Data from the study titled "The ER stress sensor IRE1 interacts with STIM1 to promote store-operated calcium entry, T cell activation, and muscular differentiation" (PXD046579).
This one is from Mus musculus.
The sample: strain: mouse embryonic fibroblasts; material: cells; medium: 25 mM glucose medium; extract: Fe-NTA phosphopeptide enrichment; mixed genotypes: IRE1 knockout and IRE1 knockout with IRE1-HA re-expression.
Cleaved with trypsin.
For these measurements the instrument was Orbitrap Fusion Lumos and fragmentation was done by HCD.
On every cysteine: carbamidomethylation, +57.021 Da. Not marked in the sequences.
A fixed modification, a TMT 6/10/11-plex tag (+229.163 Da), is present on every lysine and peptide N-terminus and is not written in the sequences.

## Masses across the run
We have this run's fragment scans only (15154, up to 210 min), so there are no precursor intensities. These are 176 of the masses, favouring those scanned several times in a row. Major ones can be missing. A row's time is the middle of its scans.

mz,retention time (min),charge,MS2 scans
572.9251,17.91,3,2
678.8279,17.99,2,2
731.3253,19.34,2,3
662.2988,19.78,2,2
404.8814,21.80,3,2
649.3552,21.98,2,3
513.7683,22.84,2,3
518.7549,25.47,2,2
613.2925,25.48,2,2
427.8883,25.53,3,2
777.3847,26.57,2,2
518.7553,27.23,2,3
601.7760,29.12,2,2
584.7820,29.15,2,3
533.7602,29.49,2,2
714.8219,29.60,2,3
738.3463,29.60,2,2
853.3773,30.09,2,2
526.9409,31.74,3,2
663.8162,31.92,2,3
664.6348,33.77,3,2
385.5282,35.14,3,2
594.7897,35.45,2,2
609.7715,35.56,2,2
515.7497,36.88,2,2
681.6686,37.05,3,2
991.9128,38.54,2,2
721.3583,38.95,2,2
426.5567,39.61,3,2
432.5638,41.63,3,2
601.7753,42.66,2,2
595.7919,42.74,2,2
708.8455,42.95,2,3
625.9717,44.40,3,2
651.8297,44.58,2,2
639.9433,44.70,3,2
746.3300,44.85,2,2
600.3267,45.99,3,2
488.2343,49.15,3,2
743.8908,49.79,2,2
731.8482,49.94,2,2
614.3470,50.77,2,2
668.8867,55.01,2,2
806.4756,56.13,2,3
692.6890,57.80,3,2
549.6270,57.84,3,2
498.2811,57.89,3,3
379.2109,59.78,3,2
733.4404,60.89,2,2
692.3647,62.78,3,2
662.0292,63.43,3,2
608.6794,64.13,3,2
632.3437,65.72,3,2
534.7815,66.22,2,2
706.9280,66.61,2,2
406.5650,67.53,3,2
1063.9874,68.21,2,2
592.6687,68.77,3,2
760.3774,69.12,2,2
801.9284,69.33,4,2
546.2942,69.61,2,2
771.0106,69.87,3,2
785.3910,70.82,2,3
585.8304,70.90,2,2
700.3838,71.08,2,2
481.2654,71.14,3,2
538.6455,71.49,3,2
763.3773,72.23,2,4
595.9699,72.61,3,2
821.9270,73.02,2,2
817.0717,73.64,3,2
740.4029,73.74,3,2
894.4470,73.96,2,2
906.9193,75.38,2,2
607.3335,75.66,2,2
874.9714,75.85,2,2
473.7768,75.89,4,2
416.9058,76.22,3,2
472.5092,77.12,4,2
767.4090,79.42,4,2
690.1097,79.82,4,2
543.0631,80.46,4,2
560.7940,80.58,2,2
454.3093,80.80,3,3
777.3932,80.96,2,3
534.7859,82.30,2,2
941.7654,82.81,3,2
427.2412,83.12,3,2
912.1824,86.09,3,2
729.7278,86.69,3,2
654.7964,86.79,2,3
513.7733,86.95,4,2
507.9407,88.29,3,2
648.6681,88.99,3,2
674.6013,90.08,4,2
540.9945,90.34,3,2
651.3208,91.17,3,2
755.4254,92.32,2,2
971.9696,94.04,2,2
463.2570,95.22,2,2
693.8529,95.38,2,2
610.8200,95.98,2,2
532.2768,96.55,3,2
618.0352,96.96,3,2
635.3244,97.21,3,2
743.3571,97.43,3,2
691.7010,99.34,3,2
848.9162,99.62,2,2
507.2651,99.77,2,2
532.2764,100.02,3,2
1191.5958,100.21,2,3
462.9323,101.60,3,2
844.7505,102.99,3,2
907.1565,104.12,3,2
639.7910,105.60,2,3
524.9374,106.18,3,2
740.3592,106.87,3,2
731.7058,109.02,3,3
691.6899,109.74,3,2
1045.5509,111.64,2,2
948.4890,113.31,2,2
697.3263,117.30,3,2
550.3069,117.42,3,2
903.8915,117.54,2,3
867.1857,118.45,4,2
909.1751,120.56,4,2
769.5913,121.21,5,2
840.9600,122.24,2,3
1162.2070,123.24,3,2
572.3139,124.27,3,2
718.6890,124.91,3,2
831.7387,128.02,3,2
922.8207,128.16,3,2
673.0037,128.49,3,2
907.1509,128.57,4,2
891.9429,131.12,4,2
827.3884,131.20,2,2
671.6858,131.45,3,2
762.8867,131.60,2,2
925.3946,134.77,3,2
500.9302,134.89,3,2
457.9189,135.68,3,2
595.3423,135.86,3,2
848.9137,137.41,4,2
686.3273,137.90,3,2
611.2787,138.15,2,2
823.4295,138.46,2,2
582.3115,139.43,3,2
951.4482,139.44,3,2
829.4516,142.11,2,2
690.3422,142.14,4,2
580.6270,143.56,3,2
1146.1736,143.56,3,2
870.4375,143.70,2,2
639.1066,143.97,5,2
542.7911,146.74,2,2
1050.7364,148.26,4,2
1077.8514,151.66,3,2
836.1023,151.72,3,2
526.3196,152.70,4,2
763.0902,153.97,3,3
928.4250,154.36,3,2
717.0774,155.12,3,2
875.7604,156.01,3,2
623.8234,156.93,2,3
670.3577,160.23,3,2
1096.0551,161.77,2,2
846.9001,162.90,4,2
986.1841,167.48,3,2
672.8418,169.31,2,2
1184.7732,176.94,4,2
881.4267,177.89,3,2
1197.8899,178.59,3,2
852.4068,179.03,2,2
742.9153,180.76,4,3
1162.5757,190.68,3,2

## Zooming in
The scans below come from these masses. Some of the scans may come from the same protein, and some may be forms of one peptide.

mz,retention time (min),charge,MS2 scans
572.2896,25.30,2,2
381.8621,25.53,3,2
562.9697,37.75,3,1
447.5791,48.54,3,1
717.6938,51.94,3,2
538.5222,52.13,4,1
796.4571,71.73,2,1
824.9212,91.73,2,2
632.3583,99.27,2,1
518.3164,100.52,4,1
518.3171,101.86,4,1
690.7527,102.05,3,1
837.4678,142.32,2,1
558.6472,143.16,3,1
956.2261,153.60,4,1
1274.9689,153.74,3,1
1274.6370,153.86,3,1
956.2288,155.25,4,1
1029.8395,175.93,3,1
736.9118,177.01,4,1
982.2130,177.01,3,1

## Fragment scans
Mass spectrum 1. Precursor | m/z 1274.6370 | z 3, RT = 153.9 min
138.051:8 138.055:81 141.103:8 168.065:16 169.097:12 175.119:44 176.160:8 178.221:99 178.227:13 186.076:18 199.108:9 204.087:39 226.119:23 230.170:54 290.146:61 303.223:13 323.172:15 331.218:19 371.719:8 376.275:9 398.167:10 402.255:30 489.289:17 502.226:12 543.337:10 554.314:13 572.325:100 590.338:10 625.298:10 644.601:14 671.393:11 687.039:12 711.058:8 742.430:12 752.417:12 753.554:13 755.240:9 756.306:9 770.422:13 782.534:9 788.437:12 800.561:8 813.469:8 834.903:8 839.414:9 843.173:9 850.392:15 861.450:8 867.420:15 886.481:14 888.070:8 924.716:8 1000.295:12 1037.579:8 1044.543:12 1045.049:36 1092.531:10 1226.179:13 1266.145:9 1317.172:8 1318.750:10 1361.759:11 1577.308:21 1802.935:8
Best hit: TASTPT[+79.9663]PPQTGGSLEPQPNGESPQVAVIIRPDDR (0.45) / TASTPTPPQT[+79.9663]GGSLEPQPNGESPQVAVIIRPDDR (0.20) / TAST[+79.9663]PTPPQTGGSLEPQPNGESPQVAVIIRPDDR (0.20)
The peaks do not settle the modification site.
Explained peaks (top candidate): 175.119 y1, 230.170 whole tag, 290.146 y2, 303.223 a1, 323.172 int(PPQ), 331.218 b1, 398.167 int(PNGE), 402.255 b2, 489.289 b3, 502.226 y4, 572.325 b4-H2O, 590.338 b4, 770.422 b6-H3PO4, 850.392 b6-H2O, 1037.579 y9-NH3, 1044.543 y19(2+), 1266.145 y24(2+), 1361.759 y12-NH3

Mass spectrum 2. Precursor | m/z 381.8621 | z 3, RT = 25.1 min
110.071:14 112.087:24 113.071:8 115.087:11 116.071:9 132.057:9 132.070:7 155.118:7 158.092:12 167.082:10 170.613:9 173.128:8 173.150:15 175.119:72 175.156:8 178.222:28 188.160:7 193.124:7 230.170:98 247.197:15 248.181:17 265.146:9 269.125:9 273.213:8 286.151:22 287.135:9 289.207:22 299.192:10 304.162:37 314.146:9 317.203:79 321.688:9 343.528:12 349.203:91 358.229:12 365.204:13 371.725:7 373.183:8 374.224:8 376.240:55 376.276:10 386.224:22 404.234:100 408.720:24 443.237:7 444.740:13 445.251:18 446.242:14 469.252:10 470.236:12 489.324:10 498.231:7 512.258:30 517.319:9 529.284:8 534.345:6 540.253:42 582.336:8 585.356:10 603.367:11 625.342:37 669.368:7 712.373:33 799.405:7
Best hit: SSLS[+79.9663]RER (0.99)
Explained peaks: 112.087 Imm-R-NH3, 158.092 y1-NH3, 175.119 y1, 230.170 whole tag, 265.146 y4-H3PO4(2+), 286.151 y2-H2O, 287.135 y2-NH3, 289.207 a1, 304.162 y2, 317.203 b1, 321.688 y5-H3PO4(2+), 349.203 prec-H3PO4(3+), 365.204 y6-H3PO4(2+), 371.725 b5-H3PO4(2+), 376.240 a2, 386.224 b2-H2O, 404.234 b2, 443.237 y3-NH3, 489.324 a3, 517.319 b3, 529.284 y4-H3PO4

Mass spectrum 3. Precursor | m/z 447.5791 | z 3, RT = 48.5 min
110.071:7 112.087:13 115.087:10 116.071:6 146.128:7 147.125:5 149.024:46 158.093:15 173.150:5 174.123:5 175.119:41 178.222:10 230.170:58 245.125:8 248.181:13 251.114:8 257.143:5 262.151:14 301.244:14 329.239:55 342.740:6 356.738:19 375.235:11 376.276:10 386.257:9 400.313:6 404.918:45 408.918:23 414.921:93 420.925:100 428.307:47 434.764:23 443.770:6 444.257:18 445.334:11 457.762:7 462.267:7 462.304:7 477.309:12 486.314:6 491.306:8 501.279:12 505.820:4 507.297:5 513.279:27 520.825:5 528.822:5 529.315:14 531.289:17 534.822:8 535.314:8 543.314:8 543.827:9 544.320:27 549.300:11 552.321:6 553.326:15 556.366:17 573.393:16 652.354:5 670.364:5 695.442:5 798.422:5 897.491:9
Best hit: VVQRS[+79.9663]SLSR (0.55) / VVQRSS[+79.9663]LSR (0.45)
The peaks do not settle the modification site.
Explained peaks (top candidate): 112.087 Imm-R-NH3, 158.093 y1-NH3, 175.119 y1, 230.170 whole tag, 245.125 y2-NH3, 262.151 y2, 301.244 a1, 329.239 b1, 356.738 b4(2+), 375.235 y3, 400.313 a2, 414.921 prec-H3PO4(3+), 428.307 b2, 434.764 b6-H3PO4(2+), 444.257 y4-H2O, 457.762 y8-H3PO4(2+), 462.267 y4, 491.306 b7-H3PO4(2+), 531.289 y5-H3PO4, 534.822 b8-H3PO4(2+), 556.366 b3, 695.442 b4-NH3

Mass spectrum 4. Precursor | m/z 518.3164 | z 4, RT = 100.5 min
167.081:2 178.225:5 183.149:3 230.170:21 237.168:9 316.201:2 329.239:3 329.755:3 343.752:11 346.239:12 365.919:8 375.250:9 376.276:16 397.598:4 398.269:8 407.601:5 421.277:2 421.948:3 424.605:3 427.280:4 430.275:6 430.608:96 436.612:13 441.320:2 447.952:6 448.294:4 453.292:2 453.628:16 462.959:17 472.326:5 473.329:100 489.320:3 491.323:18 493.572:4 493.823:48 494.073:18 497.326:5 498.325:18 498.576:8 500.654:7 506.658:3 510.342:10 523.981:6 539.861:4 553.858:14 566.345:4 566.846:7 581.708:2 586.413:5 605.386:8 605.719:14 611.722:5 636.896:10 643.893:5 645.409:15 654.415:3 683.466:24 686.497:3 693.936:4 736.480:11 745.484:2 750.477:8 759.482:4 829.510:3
Best hit: VKPPRS[+79.9663]PSPLPK (0.50) / VKPPRSPS[+79.9663]PLPK (0.45)
The peaks do not settle the modification site.
Explained peaks (top candidate): 230.170 whole tag, 237.168 y2(2+), 329.239 b1, 343.752 b2(2+), 346.239 b5(3+), 376.276 y1, 473.329 y2, 493.823 prec-H3PO4(4+), 494.073 prec-H3PO4(4+)+i, 510.342 b5-NH3(2+), 586.413 y3, 643.893 y10-H3PO4(2+), 645.409 b8-H3PO4(2+), 683.466 y4, 686.497 b2, 693.936 b9-H3PO4(2+), 750.477 b10-H3PO4(2+)

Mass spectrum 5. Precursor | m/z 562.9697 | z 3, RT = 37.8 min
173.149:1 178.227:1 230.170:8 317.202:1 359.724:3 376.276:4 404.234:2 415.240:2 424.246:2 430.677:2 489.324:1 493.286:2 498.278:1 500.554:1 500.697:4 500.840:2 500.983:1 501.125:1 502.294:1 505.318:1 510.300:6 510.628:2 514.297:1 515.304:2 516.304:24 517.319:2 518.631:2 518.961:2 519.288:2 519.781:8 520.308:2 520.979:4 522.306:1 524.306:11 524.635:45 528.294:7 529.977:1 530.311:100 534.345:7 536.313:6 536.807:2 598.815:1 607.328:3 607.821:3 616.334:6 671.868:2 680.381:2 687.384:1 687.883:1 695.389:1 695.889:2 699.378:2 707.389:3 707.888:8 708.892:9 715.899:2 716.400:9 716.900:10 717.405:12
Against scan 2, the neutral mass is about 543.32 Da heavier. The peaks in common include that scan's b1, b2 and b3.
Best hit: SSLS[+79.9663]RERGEK (0.99)
Explained peaks: 230.170 whole tag, 317.202 b1, 359.724 y4(2+), 376.276 y1, 404.234 b2, 415.240 y5-H2O(2+), 424.246 y5(2+), 489.324 a3, 493.286 y6-H2O(2+), 502.294 y6(2+), 505.318 y2, 514.297 b7-H3PO4(2+), 517.319 b3, 530.311 prec-H3PO4(3+), 536.807 y7-H3PO4(2+), 607.328 b9-H3PO4(2+)

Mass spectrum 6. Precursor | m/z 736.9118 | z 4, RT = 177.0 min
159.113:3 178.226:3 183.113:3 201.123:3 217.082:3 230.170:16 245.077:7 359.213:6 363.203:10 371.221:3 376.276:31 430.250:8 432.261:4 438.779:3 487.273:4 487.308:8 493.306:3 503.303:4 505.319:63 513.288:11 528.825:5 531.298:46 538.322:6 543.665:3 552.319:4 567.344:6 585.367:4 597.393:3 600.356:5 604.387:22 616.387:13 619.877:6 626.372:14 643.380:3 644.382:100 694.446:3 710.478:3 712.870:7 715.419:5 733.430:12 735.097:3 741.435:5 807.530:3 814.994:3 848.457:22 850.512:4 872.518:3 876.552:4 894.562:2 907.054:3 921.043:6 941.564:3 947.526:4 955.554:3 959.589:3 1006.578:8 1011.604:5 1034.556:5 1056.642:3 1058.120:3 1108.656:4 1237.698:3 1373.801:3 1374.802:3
Best hit: EATLPPVS[+79.9663]PPKAALSVDEVEK (0.99)
Explained peaks: 183.113 int(LS-H2O), 201.123 int(LS), 217.082 int(DE-CO), 230.170 whole tag, 245.077 int(DE), 359.213 b1, 376.276 y1, 430.250 b2, 487.308 y2-H2O, 503.303 a3, 505.319 y2, 513.288 b3-H2O, 531.298 b3, 597.393 int(PKAA), 604.387 y3, 616.387 a4, 626.372 b4-H2O, 644.382 b4, 694.446 int(PPKAA), 710.478 int(PKAAL), 715.419 y4-H2O, 733.430 y4, 741.435 b5, 807.530 int(PPKAAL), 814.994 b12-H3PO4(2+), 848.457 y5, 850.512 b13-H3PO4(2+), 872.518 y12(2+), 907.054 b14-H3PO4(2+), 921.043 y13(2+), 947.526 y6, 955.554 y14-H3PO4(2+), 1006.578 b8-H3PO4, 1034.556 y7

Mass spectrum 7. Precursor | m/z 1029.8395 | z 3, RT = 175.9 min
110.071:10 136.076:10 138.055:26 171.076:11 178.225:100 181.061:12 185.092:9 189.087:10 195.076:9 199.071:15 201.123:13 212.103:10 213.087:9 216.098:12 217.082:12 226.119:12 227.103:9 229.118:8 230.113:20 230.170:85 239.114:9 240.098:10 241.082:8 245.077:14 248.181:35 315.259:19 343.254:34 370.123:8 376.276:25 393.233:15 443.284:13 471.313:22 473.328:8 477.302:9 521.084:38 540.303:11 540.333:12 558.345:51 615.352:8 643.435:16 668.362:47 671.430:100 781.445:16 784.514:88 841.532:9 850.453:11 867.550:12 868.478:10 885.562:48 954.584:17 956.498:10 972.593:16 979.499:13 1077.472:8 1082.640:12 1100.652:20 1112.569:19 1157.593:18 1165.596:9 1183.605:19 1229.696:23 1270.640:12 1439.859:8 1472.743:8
Best hit: LQSLLTSQENSSTTSPARNS[+79.9663]LTQEVS (0.60) / LQSLLTSQENSSTTS[+79.9663]PARNSLTQEVS (0.20) / LQSLLTSQENSSTTSPARNSLT[+79.9663]QEVS (0.05)
The peaks do not settle the modification site.
Explained peaks (top candidate): 171.076 int(TS-H2O), 185.092 int(SP), 189.087 int(TS), 201.123 int(SL), 212.103 int(TQ-H2O), 216.098 int(QS), 229.118 int(EV), 230.113 int(TQ), 230.170 whole tag, 315.259 a1, 343.254 b1, 471.313 b2, 540.333 b3-H2O, 558.345 b3, 643.435 a4, 671.430 b4, 784.514 b5, 867.550 b6-H2O, 885.562 b6, 954.584 b7-H2O, 972.593 b7, 1082.640 b8-H2O, 1100.652 b8, 1157.593 b20-H3PO4(2+), 1183.605 y11-H3PO4, 1229.696 b9, 1270.640 y12-H3PO4, 1472.743 y14-H3PO4

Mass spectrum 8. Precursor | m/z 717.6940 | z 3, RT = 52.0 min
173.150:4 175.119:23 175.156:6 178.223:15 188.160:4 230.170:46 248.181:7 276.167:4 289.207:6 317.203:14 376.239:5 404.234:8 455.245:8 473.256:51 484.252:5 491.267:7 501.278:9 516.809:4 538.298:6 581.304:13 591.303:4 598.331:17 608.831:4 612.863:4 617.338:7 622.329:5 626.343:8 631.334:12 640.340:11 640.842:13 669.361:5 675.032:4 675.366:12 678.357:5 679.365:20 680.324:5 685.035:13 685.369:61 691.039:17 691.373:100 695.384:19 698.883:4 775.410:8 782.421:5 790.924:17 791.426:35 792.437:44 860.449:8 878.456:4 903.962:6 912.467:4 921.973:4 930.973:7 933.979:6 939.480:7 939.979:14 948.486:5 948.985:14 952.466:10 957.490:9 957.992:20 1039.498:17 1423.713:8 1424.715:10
Best hit: SSS[+79.9663]PSKSCPPPPQTR (0.85) / SSSPS[+79.9663]KSCPPPPQTR (0.10)
The peaks do not settle the modification site.
Explained peaks (top candidate): 175.119 y1, 230.170 whole tag, 276.167 y2, 289.207 a1, 317.203 b1, 376.239 a2, 404.234 b2, 473.256 b3-H3PO4, 484.252 y4-NH3, 501.278 y4, 581.304 y5-NH3, 591.303 b7-H2O(2+), 598.331 y5, 631.334 b8-H3PO4(2+), 678.357 y6-NH3, 680.324 b8(2+), 685.035 prec-H3PO4(3+), 695.384 y6, 698.883 y10(2+), 775.410 y7-NH3, 790.924 y12(2+), 792.437 y7, 952.466 y8, 1039.498 y9

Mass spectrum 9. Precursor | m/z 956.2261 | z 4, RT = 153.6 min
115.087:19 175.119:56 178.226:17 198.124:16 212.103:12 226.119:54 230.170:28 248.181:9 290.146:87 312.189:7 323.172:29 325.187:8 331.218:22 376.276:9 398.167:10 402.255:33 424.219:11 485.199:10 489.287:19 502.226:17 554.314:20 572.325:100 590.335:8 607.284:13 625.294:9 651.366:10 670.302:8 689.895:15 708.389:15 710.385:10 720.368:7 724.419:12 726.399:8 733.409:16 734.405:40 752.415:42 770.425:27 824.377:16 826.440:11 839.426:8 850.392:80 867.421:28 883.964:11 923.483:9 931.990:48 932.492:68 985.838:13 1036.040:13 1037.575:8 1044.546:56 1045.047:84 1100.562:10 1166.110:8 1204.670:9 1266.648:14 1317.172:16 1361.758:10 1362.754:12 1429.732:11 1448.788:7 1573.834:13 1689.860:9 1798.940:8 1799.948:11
Best hit: TAST[+79.9663]PTPPQTGGSLEPQPNGESPQVAVIIRPDDR (0.80) / TASTPT[+79.9663]PPQTGGSLEPQPNGESPQVAVIIRPDDR (0.05)
The peaks do not settle the modification site.
Explained peaks (top candidate): 175.119 y1, 198.124 int(PQ-CO), 212.103 int(PN), 226.119 int(PQ), 230.170 whole tag, 290.146 y2, 323.172 int(PPQ), 325.187 int(PQV), 331.218 b1, 398.167 int(PNGE), 402.255 b2, 424.219 int(TPPQ), 485.199 y4-NH3, 489.287 b3, 502.226 y4, 572.325 b4-H3PO4, 670.302 b4, 689.895 y12(2+), 733.409 y13(2+), 770.425 b6-H3PO4, 826.440 y15(2+), 850.392 b6-H2O, 923.483 y17-NH3(2+), 931.990 y17(2+), 932.492 y17(2+)+i, 1036.040 y19-NH3(2+), 1037.575 y9-NH3, 1044.546 y19(2+), 1045.047 y19(2+)+i, 1100.562 y20-NH3(2+), 1361.758 y12-NH3, 1362.754 y12-NH3+i, 1448.788 y13-NH3

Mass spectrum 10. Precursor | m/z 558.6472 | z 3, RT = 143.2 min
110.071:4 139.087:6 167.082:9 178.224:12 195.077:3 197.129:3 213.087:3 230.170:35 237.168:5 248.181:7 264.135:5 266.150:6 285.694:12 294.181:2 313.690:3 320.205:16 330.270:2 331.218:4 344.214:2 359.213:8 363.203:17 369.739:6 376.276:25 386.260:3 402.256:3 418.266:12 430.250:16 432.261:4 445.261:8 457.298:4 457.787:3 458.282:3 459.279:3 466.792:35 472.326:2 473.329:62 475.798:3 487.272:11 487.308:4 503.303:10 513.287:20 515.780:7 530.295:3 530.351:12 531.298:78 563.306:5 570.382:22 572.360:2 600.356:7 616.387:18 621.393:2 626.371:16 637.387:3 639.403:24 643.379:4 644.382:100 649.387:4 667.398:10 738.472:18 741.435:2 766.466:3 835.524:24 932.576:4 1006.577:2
Against scan 6, this peptide measures about 1270.70 Da lighter. The peaks in common include that scan's b1, b2, b3, b4, b5 and y1. Shifted by that mass, divided by the ion's charge: that scan's y12(2+) to 237.168 (y2(2+) here), y13(2+) to 285.694 (y3(2+) here).
Best hit: EATLPPVS[+79.9663]PPK (0.99)
Explained peaks: 197.129 int(PV), 230.170 whole tag, 237.168 y2(2+), 285.694 y3(2+), 294.181 int(PPV), 320.205 y4-H3PO4(2+), 331.218 a1, 359.213 b1, 369.739 y5-H3PO4(2+), 376.276 y1, 402.256 a2, 418.266 y6-H3PO4(2+), 430.250 b2, 466.792 y7-H3PO4(2+), 473.329 y2, 503.303 a3, 513.287 b3-H2O, 515.780 y7(2+), 531.298 b3, 570.382 y3, 616.387 a4, 626.371 b4-H2O, 639.403 y4-H3PO4, 644.382 b4, 738.472 y5-H3PO4, 741.435 b5, 835.524 y6-H3PO4, 932.576 y7-H3PO4, 1006.577 b8-H3PO4

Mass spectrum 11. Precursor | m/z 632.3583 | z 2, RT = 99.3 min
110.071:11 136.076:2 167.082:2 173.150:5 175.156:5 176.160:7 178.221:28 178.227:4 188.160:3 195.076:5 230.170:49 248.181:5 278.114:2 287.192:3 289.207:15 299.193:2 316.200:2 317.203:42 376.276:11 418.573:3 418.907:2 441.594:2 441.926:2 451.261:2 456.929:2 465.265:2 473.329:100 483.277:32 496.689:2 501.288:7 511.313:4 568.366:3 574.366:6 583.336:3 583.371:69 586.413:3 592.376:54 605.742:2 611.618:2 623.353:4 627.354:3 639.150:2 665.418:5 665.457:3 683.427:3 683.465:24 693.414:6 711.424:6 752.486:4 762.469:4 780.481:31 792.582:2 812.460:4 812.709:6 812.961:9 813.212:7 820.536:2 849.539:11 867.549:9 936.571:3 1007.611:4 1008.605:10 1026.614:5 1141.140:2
Best hit: SPS[+79.9663]PLPK (0.95)
Explained peaks: 230.170 whole tag, 289.207 a1, 317.203 b1, 376.276 y1, 473.329 y2, 483.277 b3-H3PO4, 583.371 prec-H3PO4(2+), 586.413 y3, 623.353 prec-H2O(2+), 665.457 y4-H2O, 683.465 y4, 693.414 b5-H3PO4, 752.486 y5-H3PO4, 849.539 y6-H3PO4

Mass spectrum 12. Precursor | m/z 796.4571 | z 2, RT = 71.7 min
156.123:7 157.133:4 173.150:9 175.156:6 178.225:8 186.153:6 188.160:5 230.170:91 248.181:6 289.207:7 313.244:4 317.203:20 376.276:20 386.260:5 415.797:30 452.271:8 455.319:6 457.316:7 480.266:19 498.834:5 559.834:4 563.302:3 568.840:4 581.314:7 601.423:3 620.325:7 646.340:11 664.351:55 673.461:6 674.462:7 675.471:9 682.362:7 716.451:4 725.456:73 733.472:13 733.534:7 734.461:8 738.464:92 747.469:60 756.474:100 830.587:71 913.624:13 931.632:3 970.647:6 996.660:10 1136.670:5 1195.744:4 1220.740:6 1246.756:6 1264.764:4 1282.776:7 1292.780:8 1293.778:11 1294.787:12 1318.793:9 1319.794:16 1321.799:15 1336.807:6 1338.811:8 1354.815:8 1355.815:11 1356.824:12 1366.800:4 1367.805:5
Best hit: SYTT[+79.9663]PKK (0.99)
Explained peaks: 230.170 whole tag, 289.207 a1, 317.203 b1, 376.276 y1, 452.271 a2, 457.316 y4-H3PO4(2+), 480.266 b2, 559.834 b6-H3PO4(2+), 563.302 b3-H2O, 581.314 b3, 664.351 b4-H3PO4, 733.534 y2, 747.469 prec-H3PO4(2+), 830.587 y3, 913.624 y4-H3PO4

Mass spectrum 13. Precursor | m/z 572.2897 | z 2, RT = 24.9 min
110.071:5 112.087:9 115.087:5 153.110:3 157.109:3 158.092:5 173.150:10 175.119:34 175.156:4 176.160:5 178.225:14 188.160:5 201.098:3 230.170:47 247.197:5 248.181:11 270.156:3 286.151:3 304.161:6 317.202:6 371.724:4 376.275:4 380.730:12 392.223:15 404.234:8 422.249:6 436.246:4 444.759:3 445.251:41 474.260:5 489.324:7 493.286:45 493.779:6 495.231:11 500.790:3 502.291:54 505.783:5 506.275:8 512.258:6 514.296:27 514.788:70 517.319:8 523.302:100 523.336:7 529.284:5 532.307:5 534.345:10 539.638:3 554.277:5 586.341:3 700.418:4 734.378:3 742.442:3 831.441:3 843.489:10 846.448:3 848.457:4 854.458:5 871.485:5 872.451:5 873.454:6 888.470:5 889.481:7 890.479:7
The same neutral mass as scan 2, in a different charge state and at about the same time. Shared peaks include that scan's b1, b2, b3, y1 and y2.
Best hit: SSLS[+79.9663]RER (0.99)
Explained peaks: 112.087 Imm-R-NH3, 157.109 y1-H2O, 158.092 y1-NH3, 175.119 y1, 230.170 whole tag, 286.151 y2-H2O, 304.161 y2, 317.202 b1, 371.724 b5-H3PO4(2+), 404.234 b2, 436.246 b6-H3PO4(2+), 489.324 a3, 517.319 b3, 523.302 prec-H3PO4(2+), 529.284 y4-H3PO4, 586.341 b4-H3PO4, 742.442 b5-H3PO4, 871.485 b6-H3PO4

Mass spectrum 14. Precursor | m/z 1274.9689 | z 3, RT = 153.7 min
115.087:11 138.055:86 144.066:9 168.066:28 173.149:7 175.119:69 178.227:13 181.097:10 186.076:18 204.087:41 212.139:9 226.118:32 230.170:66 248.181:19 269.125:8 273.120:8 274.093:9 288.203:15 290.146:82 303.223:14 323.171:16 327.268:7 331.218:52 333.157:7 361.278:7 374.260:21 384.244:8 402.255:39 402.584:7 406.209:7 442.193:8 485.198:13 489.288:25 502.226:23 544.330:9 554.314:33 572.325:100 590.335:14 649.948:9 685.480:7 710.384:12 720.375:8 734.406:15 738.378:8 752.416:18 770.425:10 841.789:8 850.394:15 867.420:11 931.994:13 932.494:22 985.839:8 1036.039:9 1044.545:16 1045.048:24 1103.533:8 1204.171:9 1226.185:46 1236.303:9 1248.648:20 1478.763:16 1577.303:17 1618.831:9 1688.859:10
Best hit: TASTPT[+79.9663]PPQTGGSLEPQPNGESPQVAVIIRPDDR as its M+1 isotope (0.75) / TAST[+79.9663]PTPPQTGGSLEPQPNGESPQVAVIIRPDDR as its M+1 isotope (0.10)
The peaks do not settle the modification site.
Explained peaks (top candidate): 175.119 y1, 226.118 int(PQ), 230.170 whole tag, 269.125 int(PNG), 273.120 y2-NH3, 290.146 y2, 303.223 a1, 323.171 int(PPQ), 331.218 b1, 374.260 a2, 384.244 b2-H2O, 402.255 b2, 442.193 int(ESPQ), 485.198 y4-NH3, 489.288 b3, 502.226 y4, 572.325 b4-H2O, 590.335 b4, 770.425 b6-H3PO4, 850.394 b6-H2O, 931.994 y17(2+), 932.494 y17(2+)+i, 1036.039 y19-NH3(2+), 1044.545 y19(2+), 1045.048 y19(2+)+i

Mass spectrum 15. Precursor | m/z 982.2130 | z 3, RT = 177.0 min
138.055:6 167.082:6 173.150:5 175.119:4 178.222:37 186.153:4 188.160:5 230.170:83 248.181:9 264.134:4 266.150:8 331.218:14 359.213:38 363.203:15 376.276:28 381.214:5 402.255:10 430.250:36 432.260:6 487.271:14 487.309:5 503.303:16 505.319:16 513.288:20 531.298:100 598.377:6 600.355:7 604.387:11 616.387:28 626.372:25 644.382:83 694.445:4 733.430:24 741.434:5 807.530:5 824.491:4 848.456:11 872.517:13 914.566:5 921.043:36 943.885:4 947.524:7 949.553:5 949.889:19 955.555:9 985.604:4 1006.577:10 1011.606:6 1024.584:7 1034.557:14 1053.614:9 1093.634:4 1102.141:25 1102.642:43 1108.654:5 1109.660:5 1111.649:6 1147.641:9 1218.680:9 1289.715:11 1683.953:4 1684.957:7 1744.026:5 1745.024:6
Same neutral mass as scan 6, in a different charge state and at about the same time. Recurring here: that scan's y2, y3, y4, y5, y6, y7, y12(2+) and y13(2+).
Best hit: EATLPPVS[+79.9663]PPKAALSVDEVEK (0.99)
Explained peaks: 230.170 whole tag, 331.218 a1, 359.213 b1, 376.276 y1, 402.255 a2, 430.250 b2, 487.309 y2-H2O, 503.303 a3, 505.319 y2, 513.288 b3-H2O, 531.298 b3, 604.387 y3, 616.387 a4, 626.372 b4-H2O, 644.382 b4, 694.445 int(PPKAA), 733.430 y4, 741.434 b5, 807.530 int(PPKAAL), 848.456 y5, 872.517 y12(2+), 921.043 y13(2+), 947.524 y6, 949.553 prec-H3PO4(3+), 955.555 y14-H3PO4(2+), 1006.577 b8-H3PO4, 1034.557 y7, 1053.614 y16-H3PO4(2+), 1102.141 y17-H3PO4(2+), 1102.642 y17-H3PO4(2+)+i, 1147.641 y8, 1218.680 y9, 1289.715 y10, 1744.026 y12, 1745.024 y12+i

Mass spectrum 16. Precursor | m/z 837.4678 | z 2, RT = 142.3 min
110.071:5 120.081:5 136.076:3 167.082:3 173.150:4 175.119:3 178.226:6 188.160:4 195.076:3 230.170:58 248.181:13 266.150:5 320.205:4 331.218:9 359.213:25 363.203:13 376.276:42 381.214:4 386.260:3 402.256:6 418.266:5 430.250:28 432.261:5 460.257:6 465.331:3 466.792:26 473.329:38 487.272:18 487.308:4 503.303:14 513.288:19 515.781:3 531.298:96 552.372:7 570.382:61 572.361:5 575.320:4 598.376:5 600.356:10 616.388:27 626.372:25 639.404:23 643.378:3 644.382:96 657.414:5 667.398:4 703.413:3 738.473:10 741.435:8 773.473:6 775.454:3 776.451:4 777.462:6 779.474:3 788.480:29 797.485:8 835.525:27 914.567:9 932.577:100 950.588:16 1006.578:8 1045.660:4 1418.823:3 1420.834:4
The same neutral mass as scan 10, in a different charge state. The peaks in common include that scan's b2, b3, b4, b5, y1, y2, y3 and y7(2+).
Best hit: EATLPPVS[+79.9663]PPK (0.99)
Explained peaks: 230.170 whole tag, 331.218 a1, 359.213 b1, 376.276 y1, 402.256 a2, 418.266 y6-H3PO4(2+), 430.250 b2, 466.792 y7-H3PO4(2+), 473.329 y2, 503.303 a3, 513.288 b3-H2O, 515.781 y7(2+), 531.298 b3, 552.372 y3-H2O, 570.382 y3, 616.388 a4, 626.372 b4-H2O, 639.404 y4-H3PO4, 644.382 b4, 738.473 y5-H3PO4, 741.435 b5, 788.480 prec-H3PO4(2+), 835.525 y6-H3PO4, 932.577 y7-H3PO4, 1006.578 b8-H3PO4, 1045.660 y8-H3PO4

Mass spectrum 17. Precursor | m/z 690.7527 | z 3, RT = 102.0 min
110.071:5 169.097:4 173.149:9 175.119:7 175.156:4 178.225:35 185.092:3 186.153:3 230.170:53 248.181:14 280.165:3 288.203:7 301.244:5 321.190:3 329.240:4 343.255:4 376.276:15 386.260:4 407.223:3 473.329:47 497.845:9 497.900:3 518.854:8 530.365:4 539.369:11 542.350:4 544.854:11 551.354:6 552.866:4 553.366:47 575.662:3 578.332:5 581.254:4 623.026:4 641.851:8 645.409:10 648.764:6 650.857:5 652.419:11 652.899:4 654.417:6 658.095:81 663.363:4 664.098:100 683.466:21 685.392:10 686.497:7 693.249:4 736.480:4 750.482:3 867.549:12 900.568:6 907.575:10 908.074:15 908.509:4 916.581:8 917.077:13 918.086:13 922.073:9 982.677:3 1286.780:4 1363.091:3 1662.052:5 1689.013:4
Against scan 11, the neutral mass is about 806.53 Da heavier. Shared peaks include scan 11's y1, y2 and y4.
Best hit: VKPPRS[+79.9663]PSPLPK (0.99)
Explained peaks: 230.170 whole tag, 301.244 a1, 329.240 b1, 376.276 y1, 473.329 y2, 518.854 b5(2+), 553.366 b6-H3PO4(2+), 645.409 b8-H3PO4(2+), 658.095 prec-H3PO4(3+), 683.466 y4, 685.392 b8-H2O(2+), 686.497 b2, 750.482 b10-H3PO4(2+), 867.549 y6, 1286.780 y10-H3PO4

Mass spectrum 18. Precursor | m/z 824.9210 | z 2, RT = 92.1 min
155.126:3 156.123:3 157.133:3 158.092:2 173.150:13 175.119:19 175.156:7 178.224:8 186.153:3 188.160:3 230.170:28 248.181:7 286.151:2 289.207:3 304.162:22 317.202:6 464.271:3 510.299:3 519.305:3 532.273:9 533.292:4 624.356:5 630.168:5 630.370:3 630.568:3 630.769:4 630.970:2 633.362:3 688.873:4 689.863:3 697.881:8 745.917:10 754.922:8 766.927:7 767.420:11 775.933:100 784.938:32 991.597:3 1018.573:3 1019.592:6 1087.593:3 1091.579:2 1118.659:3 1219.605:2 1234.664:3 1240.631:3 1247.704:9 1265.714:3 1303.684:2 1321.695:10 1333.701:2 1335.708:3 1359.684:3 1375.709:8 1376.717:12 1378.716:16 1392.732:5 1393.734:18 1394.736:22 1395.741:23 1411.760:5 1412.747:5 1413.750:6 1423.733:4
Best hit: SFS[+79.9663]KEVEER (0.99)
Explained peaks: 158.092 y1-NH3, 175.119 y1, 230.170 whole tag, 286.151 y2-H2O, 289.207 a1, 304.162 y2, 317.202 b1, 464.271 b2, 510.299 b5-H3PO4(2+), 532.273 y4, 533.292 b3-H3PO4, 624.356 b7-H3PO4(2+), 688.873 b8-H3PO4(2+), 775.933 prec-H3PO4(2+), 1018.573 y6, 1019.592 b5-H3PO4, 1087.593 y7-H3PO4, 1118.659 b6-H3PO4, 1234.664 y8-H3PO4, 1247.704 b7-H3PO4

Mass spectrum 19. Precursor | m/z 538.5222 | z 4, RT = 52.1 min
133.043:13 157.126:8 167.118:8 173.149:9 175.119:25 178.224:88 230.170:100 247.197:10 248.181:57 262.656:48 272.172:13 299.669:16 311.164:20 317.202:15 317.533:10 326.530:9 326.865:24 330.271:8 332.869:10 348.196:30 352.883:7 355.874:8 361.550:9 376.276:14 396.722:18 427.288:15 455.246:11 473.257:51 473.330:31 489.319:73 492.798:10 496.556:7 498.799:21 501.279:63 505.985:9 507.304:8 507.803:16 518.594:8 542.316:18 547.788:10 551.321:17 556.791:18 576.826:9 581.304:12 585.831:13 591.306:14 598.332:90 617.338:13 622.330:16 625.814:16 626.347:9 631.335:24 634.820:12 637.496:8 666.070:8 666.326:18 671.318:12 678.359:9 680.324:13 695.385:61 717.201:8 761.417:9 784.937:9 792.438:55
Same neutral mass as scan 8, at another charge and at about the same time. Shared peaks include that scan's b1, b8(2+), y1, y4, y5, y6 and y7.
Best hit: SSS[+79.9663]PSKSCPPPPQTR (0.65) / SS[+79.9663]SPSKSCPPPPQTR (0.25)
The peaks do not settle the modification site.
Explained peaks (top candidate): 133.043 Imm-C(cam), 175.119 y1, 230.170 whole tag, 299.669 y5(2+), 317.202 b1, 348.196 y6(2+), 396.722 y7(2+), 473.257 b3-H3PO4, 501.279 y4, 507.803 b6-H3PO4(2+), 547.788 b6-H2O(2+), 551.321 b7-H3PO4(2+), 556.791 b6(2+), 581.304 y5-NH3, 591.306 b7-H2O(2+), 598.332 y5, 631.335 b8-H3PO4(2+), 671.318 b8-H2O(2+), 678.359 y6-NH3, 680.324 b8(2+), 695.385 y6, 792.438 y7

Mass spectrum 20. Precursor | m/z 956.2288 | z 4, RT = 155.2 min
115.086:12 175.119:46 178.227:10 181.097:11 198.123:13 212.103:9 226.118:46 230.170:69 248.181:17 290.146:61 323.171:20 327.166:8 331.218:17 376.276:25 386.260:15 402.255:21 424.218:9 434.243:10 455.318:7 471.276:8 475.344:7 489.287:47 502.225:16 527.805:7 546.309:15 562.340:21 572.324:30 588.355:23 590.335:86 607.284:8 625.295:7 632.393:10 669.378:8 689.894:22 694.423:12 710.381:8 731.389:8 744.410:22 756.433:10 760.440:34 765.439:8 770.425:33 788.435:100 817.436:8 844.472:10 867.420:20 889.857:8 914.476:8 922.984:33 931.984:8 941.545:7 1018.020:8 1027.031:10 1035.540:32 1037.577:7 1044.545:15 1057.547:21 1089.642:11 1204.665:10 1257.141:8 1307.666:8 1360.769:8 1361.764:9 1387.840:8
Best hit: TASTPTPPQTGGSLEPQPNGES[+79.9663]PQVAVIIRPDDR (0.85)
Explained peaks: 175.119 y1, 198.123 int(PQ-CO), 212.103 int(PN), 226.118 int(PQ), 230.170 whole tag, 290.146 y2, 323.171 int(PPQ), 327.166 int(PQT), 331.218 b1, 402.255 b2, 424.218 int(TPPQ), 471.276 b3-H2O, 489.287 b3, 502.225 y4, 527.805 y9(2+), 562.340 a4, 572.324 b4-H2O, 590.335 b4, 669.378 b5-H2O, 689.894 y12(2+), 760.440 a6, 770.425 b6-H2O, 788.435 b6, 817.436 y15-H3PO4(2+), 922.984 y17-H3PO4(2+), 1035.540 y19-H3PO4(2+), 1037.577 y9-NH3, 1257.141 y24-H3PO4(2+), 1360.769 y12-H2O, 1361.764 y12-NH3

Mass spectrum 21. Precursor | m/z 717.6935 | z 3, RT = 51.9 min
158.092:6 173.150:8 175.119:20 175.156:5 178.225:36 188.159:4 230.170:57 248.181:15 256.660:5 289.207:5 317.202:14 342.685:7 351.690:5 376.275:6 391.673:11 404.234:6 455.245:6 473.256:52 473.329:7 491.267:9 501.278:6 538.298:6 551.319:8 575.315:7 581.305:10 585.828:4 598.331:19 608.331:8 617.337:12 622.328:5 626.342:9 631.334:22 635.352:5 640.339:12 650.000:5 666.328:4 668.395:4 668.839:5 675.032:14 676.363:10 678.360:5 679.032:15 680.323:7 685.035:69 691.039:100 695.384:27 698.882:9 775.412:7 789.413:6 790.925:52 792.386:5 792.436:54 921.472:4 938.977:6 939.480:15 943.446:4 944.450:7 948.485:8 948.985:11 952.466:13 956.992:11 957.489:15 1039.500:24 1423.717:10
Same precursor as scan 8 and at about the same time. Recurring here: scan 8's y4, y5, y6, y7, y8, y9, y10(2+) and y12(2+).
Best hit: SSS[+79.9663]PSKSCPPPPQTR (0.90) / SSSPS[+79.9663]KSCPPPPQTR (0.10)
The peaks do not settle the modification site.
Explained peaks (top candidate): 158.092 y1-NH3, 175.119 y1, 230.170 whole tag, 289.207 a1, 317.202 b1, 404.234 b2, 473.256 b3-H3PO4, 501.278 y4, 551.319 b7-H3PO4(2+), 581.305 y5-NH3, 598.331 y5, 631.334 b8-H3PO4(2+), 678.360 y6-NH3, 680.323 b8(2+), 685.035 prec-H3PO4(3+), 695.384 y6, 698.882 y10(2+), 775.412 y7-NH3, 789.413 int(PSKSC), 790.925 y12(2+), 792.436 y7, 952.466 y8, 1039.500 y9

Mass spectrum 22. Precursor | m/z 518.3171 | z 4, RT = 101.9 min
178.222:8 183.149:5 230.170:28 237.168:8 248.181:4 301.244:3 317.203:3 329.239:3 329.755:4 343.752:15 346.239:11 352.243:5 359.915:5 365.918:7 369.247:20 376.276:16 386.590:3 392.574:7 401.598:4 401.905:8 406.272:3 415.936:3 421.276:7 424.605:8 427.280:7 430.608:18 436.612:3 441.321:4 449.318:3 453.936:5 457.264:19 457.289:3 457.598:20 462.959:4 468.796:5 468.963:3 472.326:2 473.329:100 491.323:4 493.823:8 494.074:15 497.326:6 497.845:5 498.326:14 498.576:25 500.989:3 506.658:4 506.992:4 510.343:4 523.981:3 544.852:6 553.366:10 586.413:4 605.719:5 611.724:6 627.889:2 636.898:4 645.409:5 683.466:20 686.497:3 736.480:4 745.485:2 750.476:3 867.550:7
Same neutral mass as scan 17, at another charge and at about the same time. Recurring here: scan 17's b1, b2, y1, y2, y4 and y6.
Best hit: VKPPRS[+79.9663]PSPLPK (0.98)
Explained peaks: 230.170 whole tag, 237.168 y2(2+), 301.244 a1, 329.239 b1, 343.752 b2(2+), 346.239 b5(3+), 376.276 y1, 401.905 b6(3+), 473.329 y2, 493.823 prec-H3PO4(4+), 494.074 prec-H3PO4(4+)+i, 510.343 b5-NH3(2+), 553.366 b6-H3PO4(2+), 586.413 y3, 645.409 b8-H3PO4(2+), 683.466 y4, 686.497 b2, 750.476 b10-H3PO4(2+), 867.550 y6

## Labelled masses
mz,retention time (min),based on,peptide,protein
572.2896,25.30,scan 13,SSLS[+79.9663]RER,Eif4g1
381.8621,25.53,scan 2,SSLS[+79.9663]RER,Eif4g1
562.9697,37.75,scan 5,SSLS[+79.9663]RERGEK,Eif4g1
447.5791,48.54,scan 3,VVQRS[+79.9663]SLSR (site uncertain),Eif4g1
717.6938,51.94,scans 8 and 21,SSS[+79.9663]PSKSCPPPPQTR (site uncertain),Rtp4
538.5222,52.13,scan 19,SSS[+79.9663]PSKSCPPPPQTR (site uncertain),Rtp4
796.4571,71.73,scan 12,SYTT[+79.9663]PKK,Rps27a
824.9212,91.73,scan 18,SFS[+79.9663]KEVEER,Eif4g1
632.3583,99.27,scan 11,SPS[+79.9663]PLPK,Rtp4
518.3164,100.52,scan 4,VKPPRS[+79.9663]PSPLPK (site uncertain),Rtp4
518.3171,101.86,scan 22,VKPPRS[+79.9663]PSPLPK,Rtp4
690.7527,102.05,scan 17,VKPPRS[+79.9663]PSPLPK,Rtp4
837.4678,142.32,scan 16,EATLPPVS[+79.9663]PPK,Eif4g1
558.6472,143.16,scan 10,EATLPPVS[+79.9663]PPK,Eif4g1
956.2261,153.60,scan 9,TAST[+79.9663]PTPPQTGGSLEPQPNGESPQVAVIIRPDDR (site uncertain),Eif4g1
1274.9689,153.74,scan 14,TASTPT[+79.9663]PPQTGGSLEPQPNGESPQVAVIIRPDDR as its M+1 isotope (site uncertain),Eif4g1
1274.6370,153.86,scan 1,TASTPT[+79.9663]PPQTGGSLEPQPNGESPQVAVIIRPDDR (site uncertain),Eif4g1
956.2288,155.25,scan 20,TASTPTPPQTGGSLEPQPNGES[+79.9663]PQVAVIIRPDDR,Eif4g1
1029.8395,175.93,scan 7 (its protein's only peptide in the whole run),LQSLLTSQENSSTTSPARNS[+79.9663]LTQEVS (site uncertain),Cr1l (rests on one peptide)
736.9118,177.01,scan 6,EATLPPVS[+79.9663]PPKAALSVDEVEK,Eif4g1
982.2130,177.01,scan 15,EATLPPVS[+79.9663]PPKAALSVDEVEK,Eif4g1

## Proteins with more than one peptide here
- Scans 1, 2, 3, 5, 6, 9, 10, 13, 14, 15, 16, 18 and 20: 7 peptides of Eukaryotic translation initiation factor 4 gamma 1 (Eif4g1, Q6NZJ6). These scans cover residues 209-242, 1142-1155, 1187-1195 and 1224-1244 of its 1600 residues.
- Scans 4, 8, 11, 17, 19, 21 and 22: 3 peptides of Receptor-transporting protein 4 (Rtp4, Q9ER80). These scans cover residues 174-200 of its 249 residues.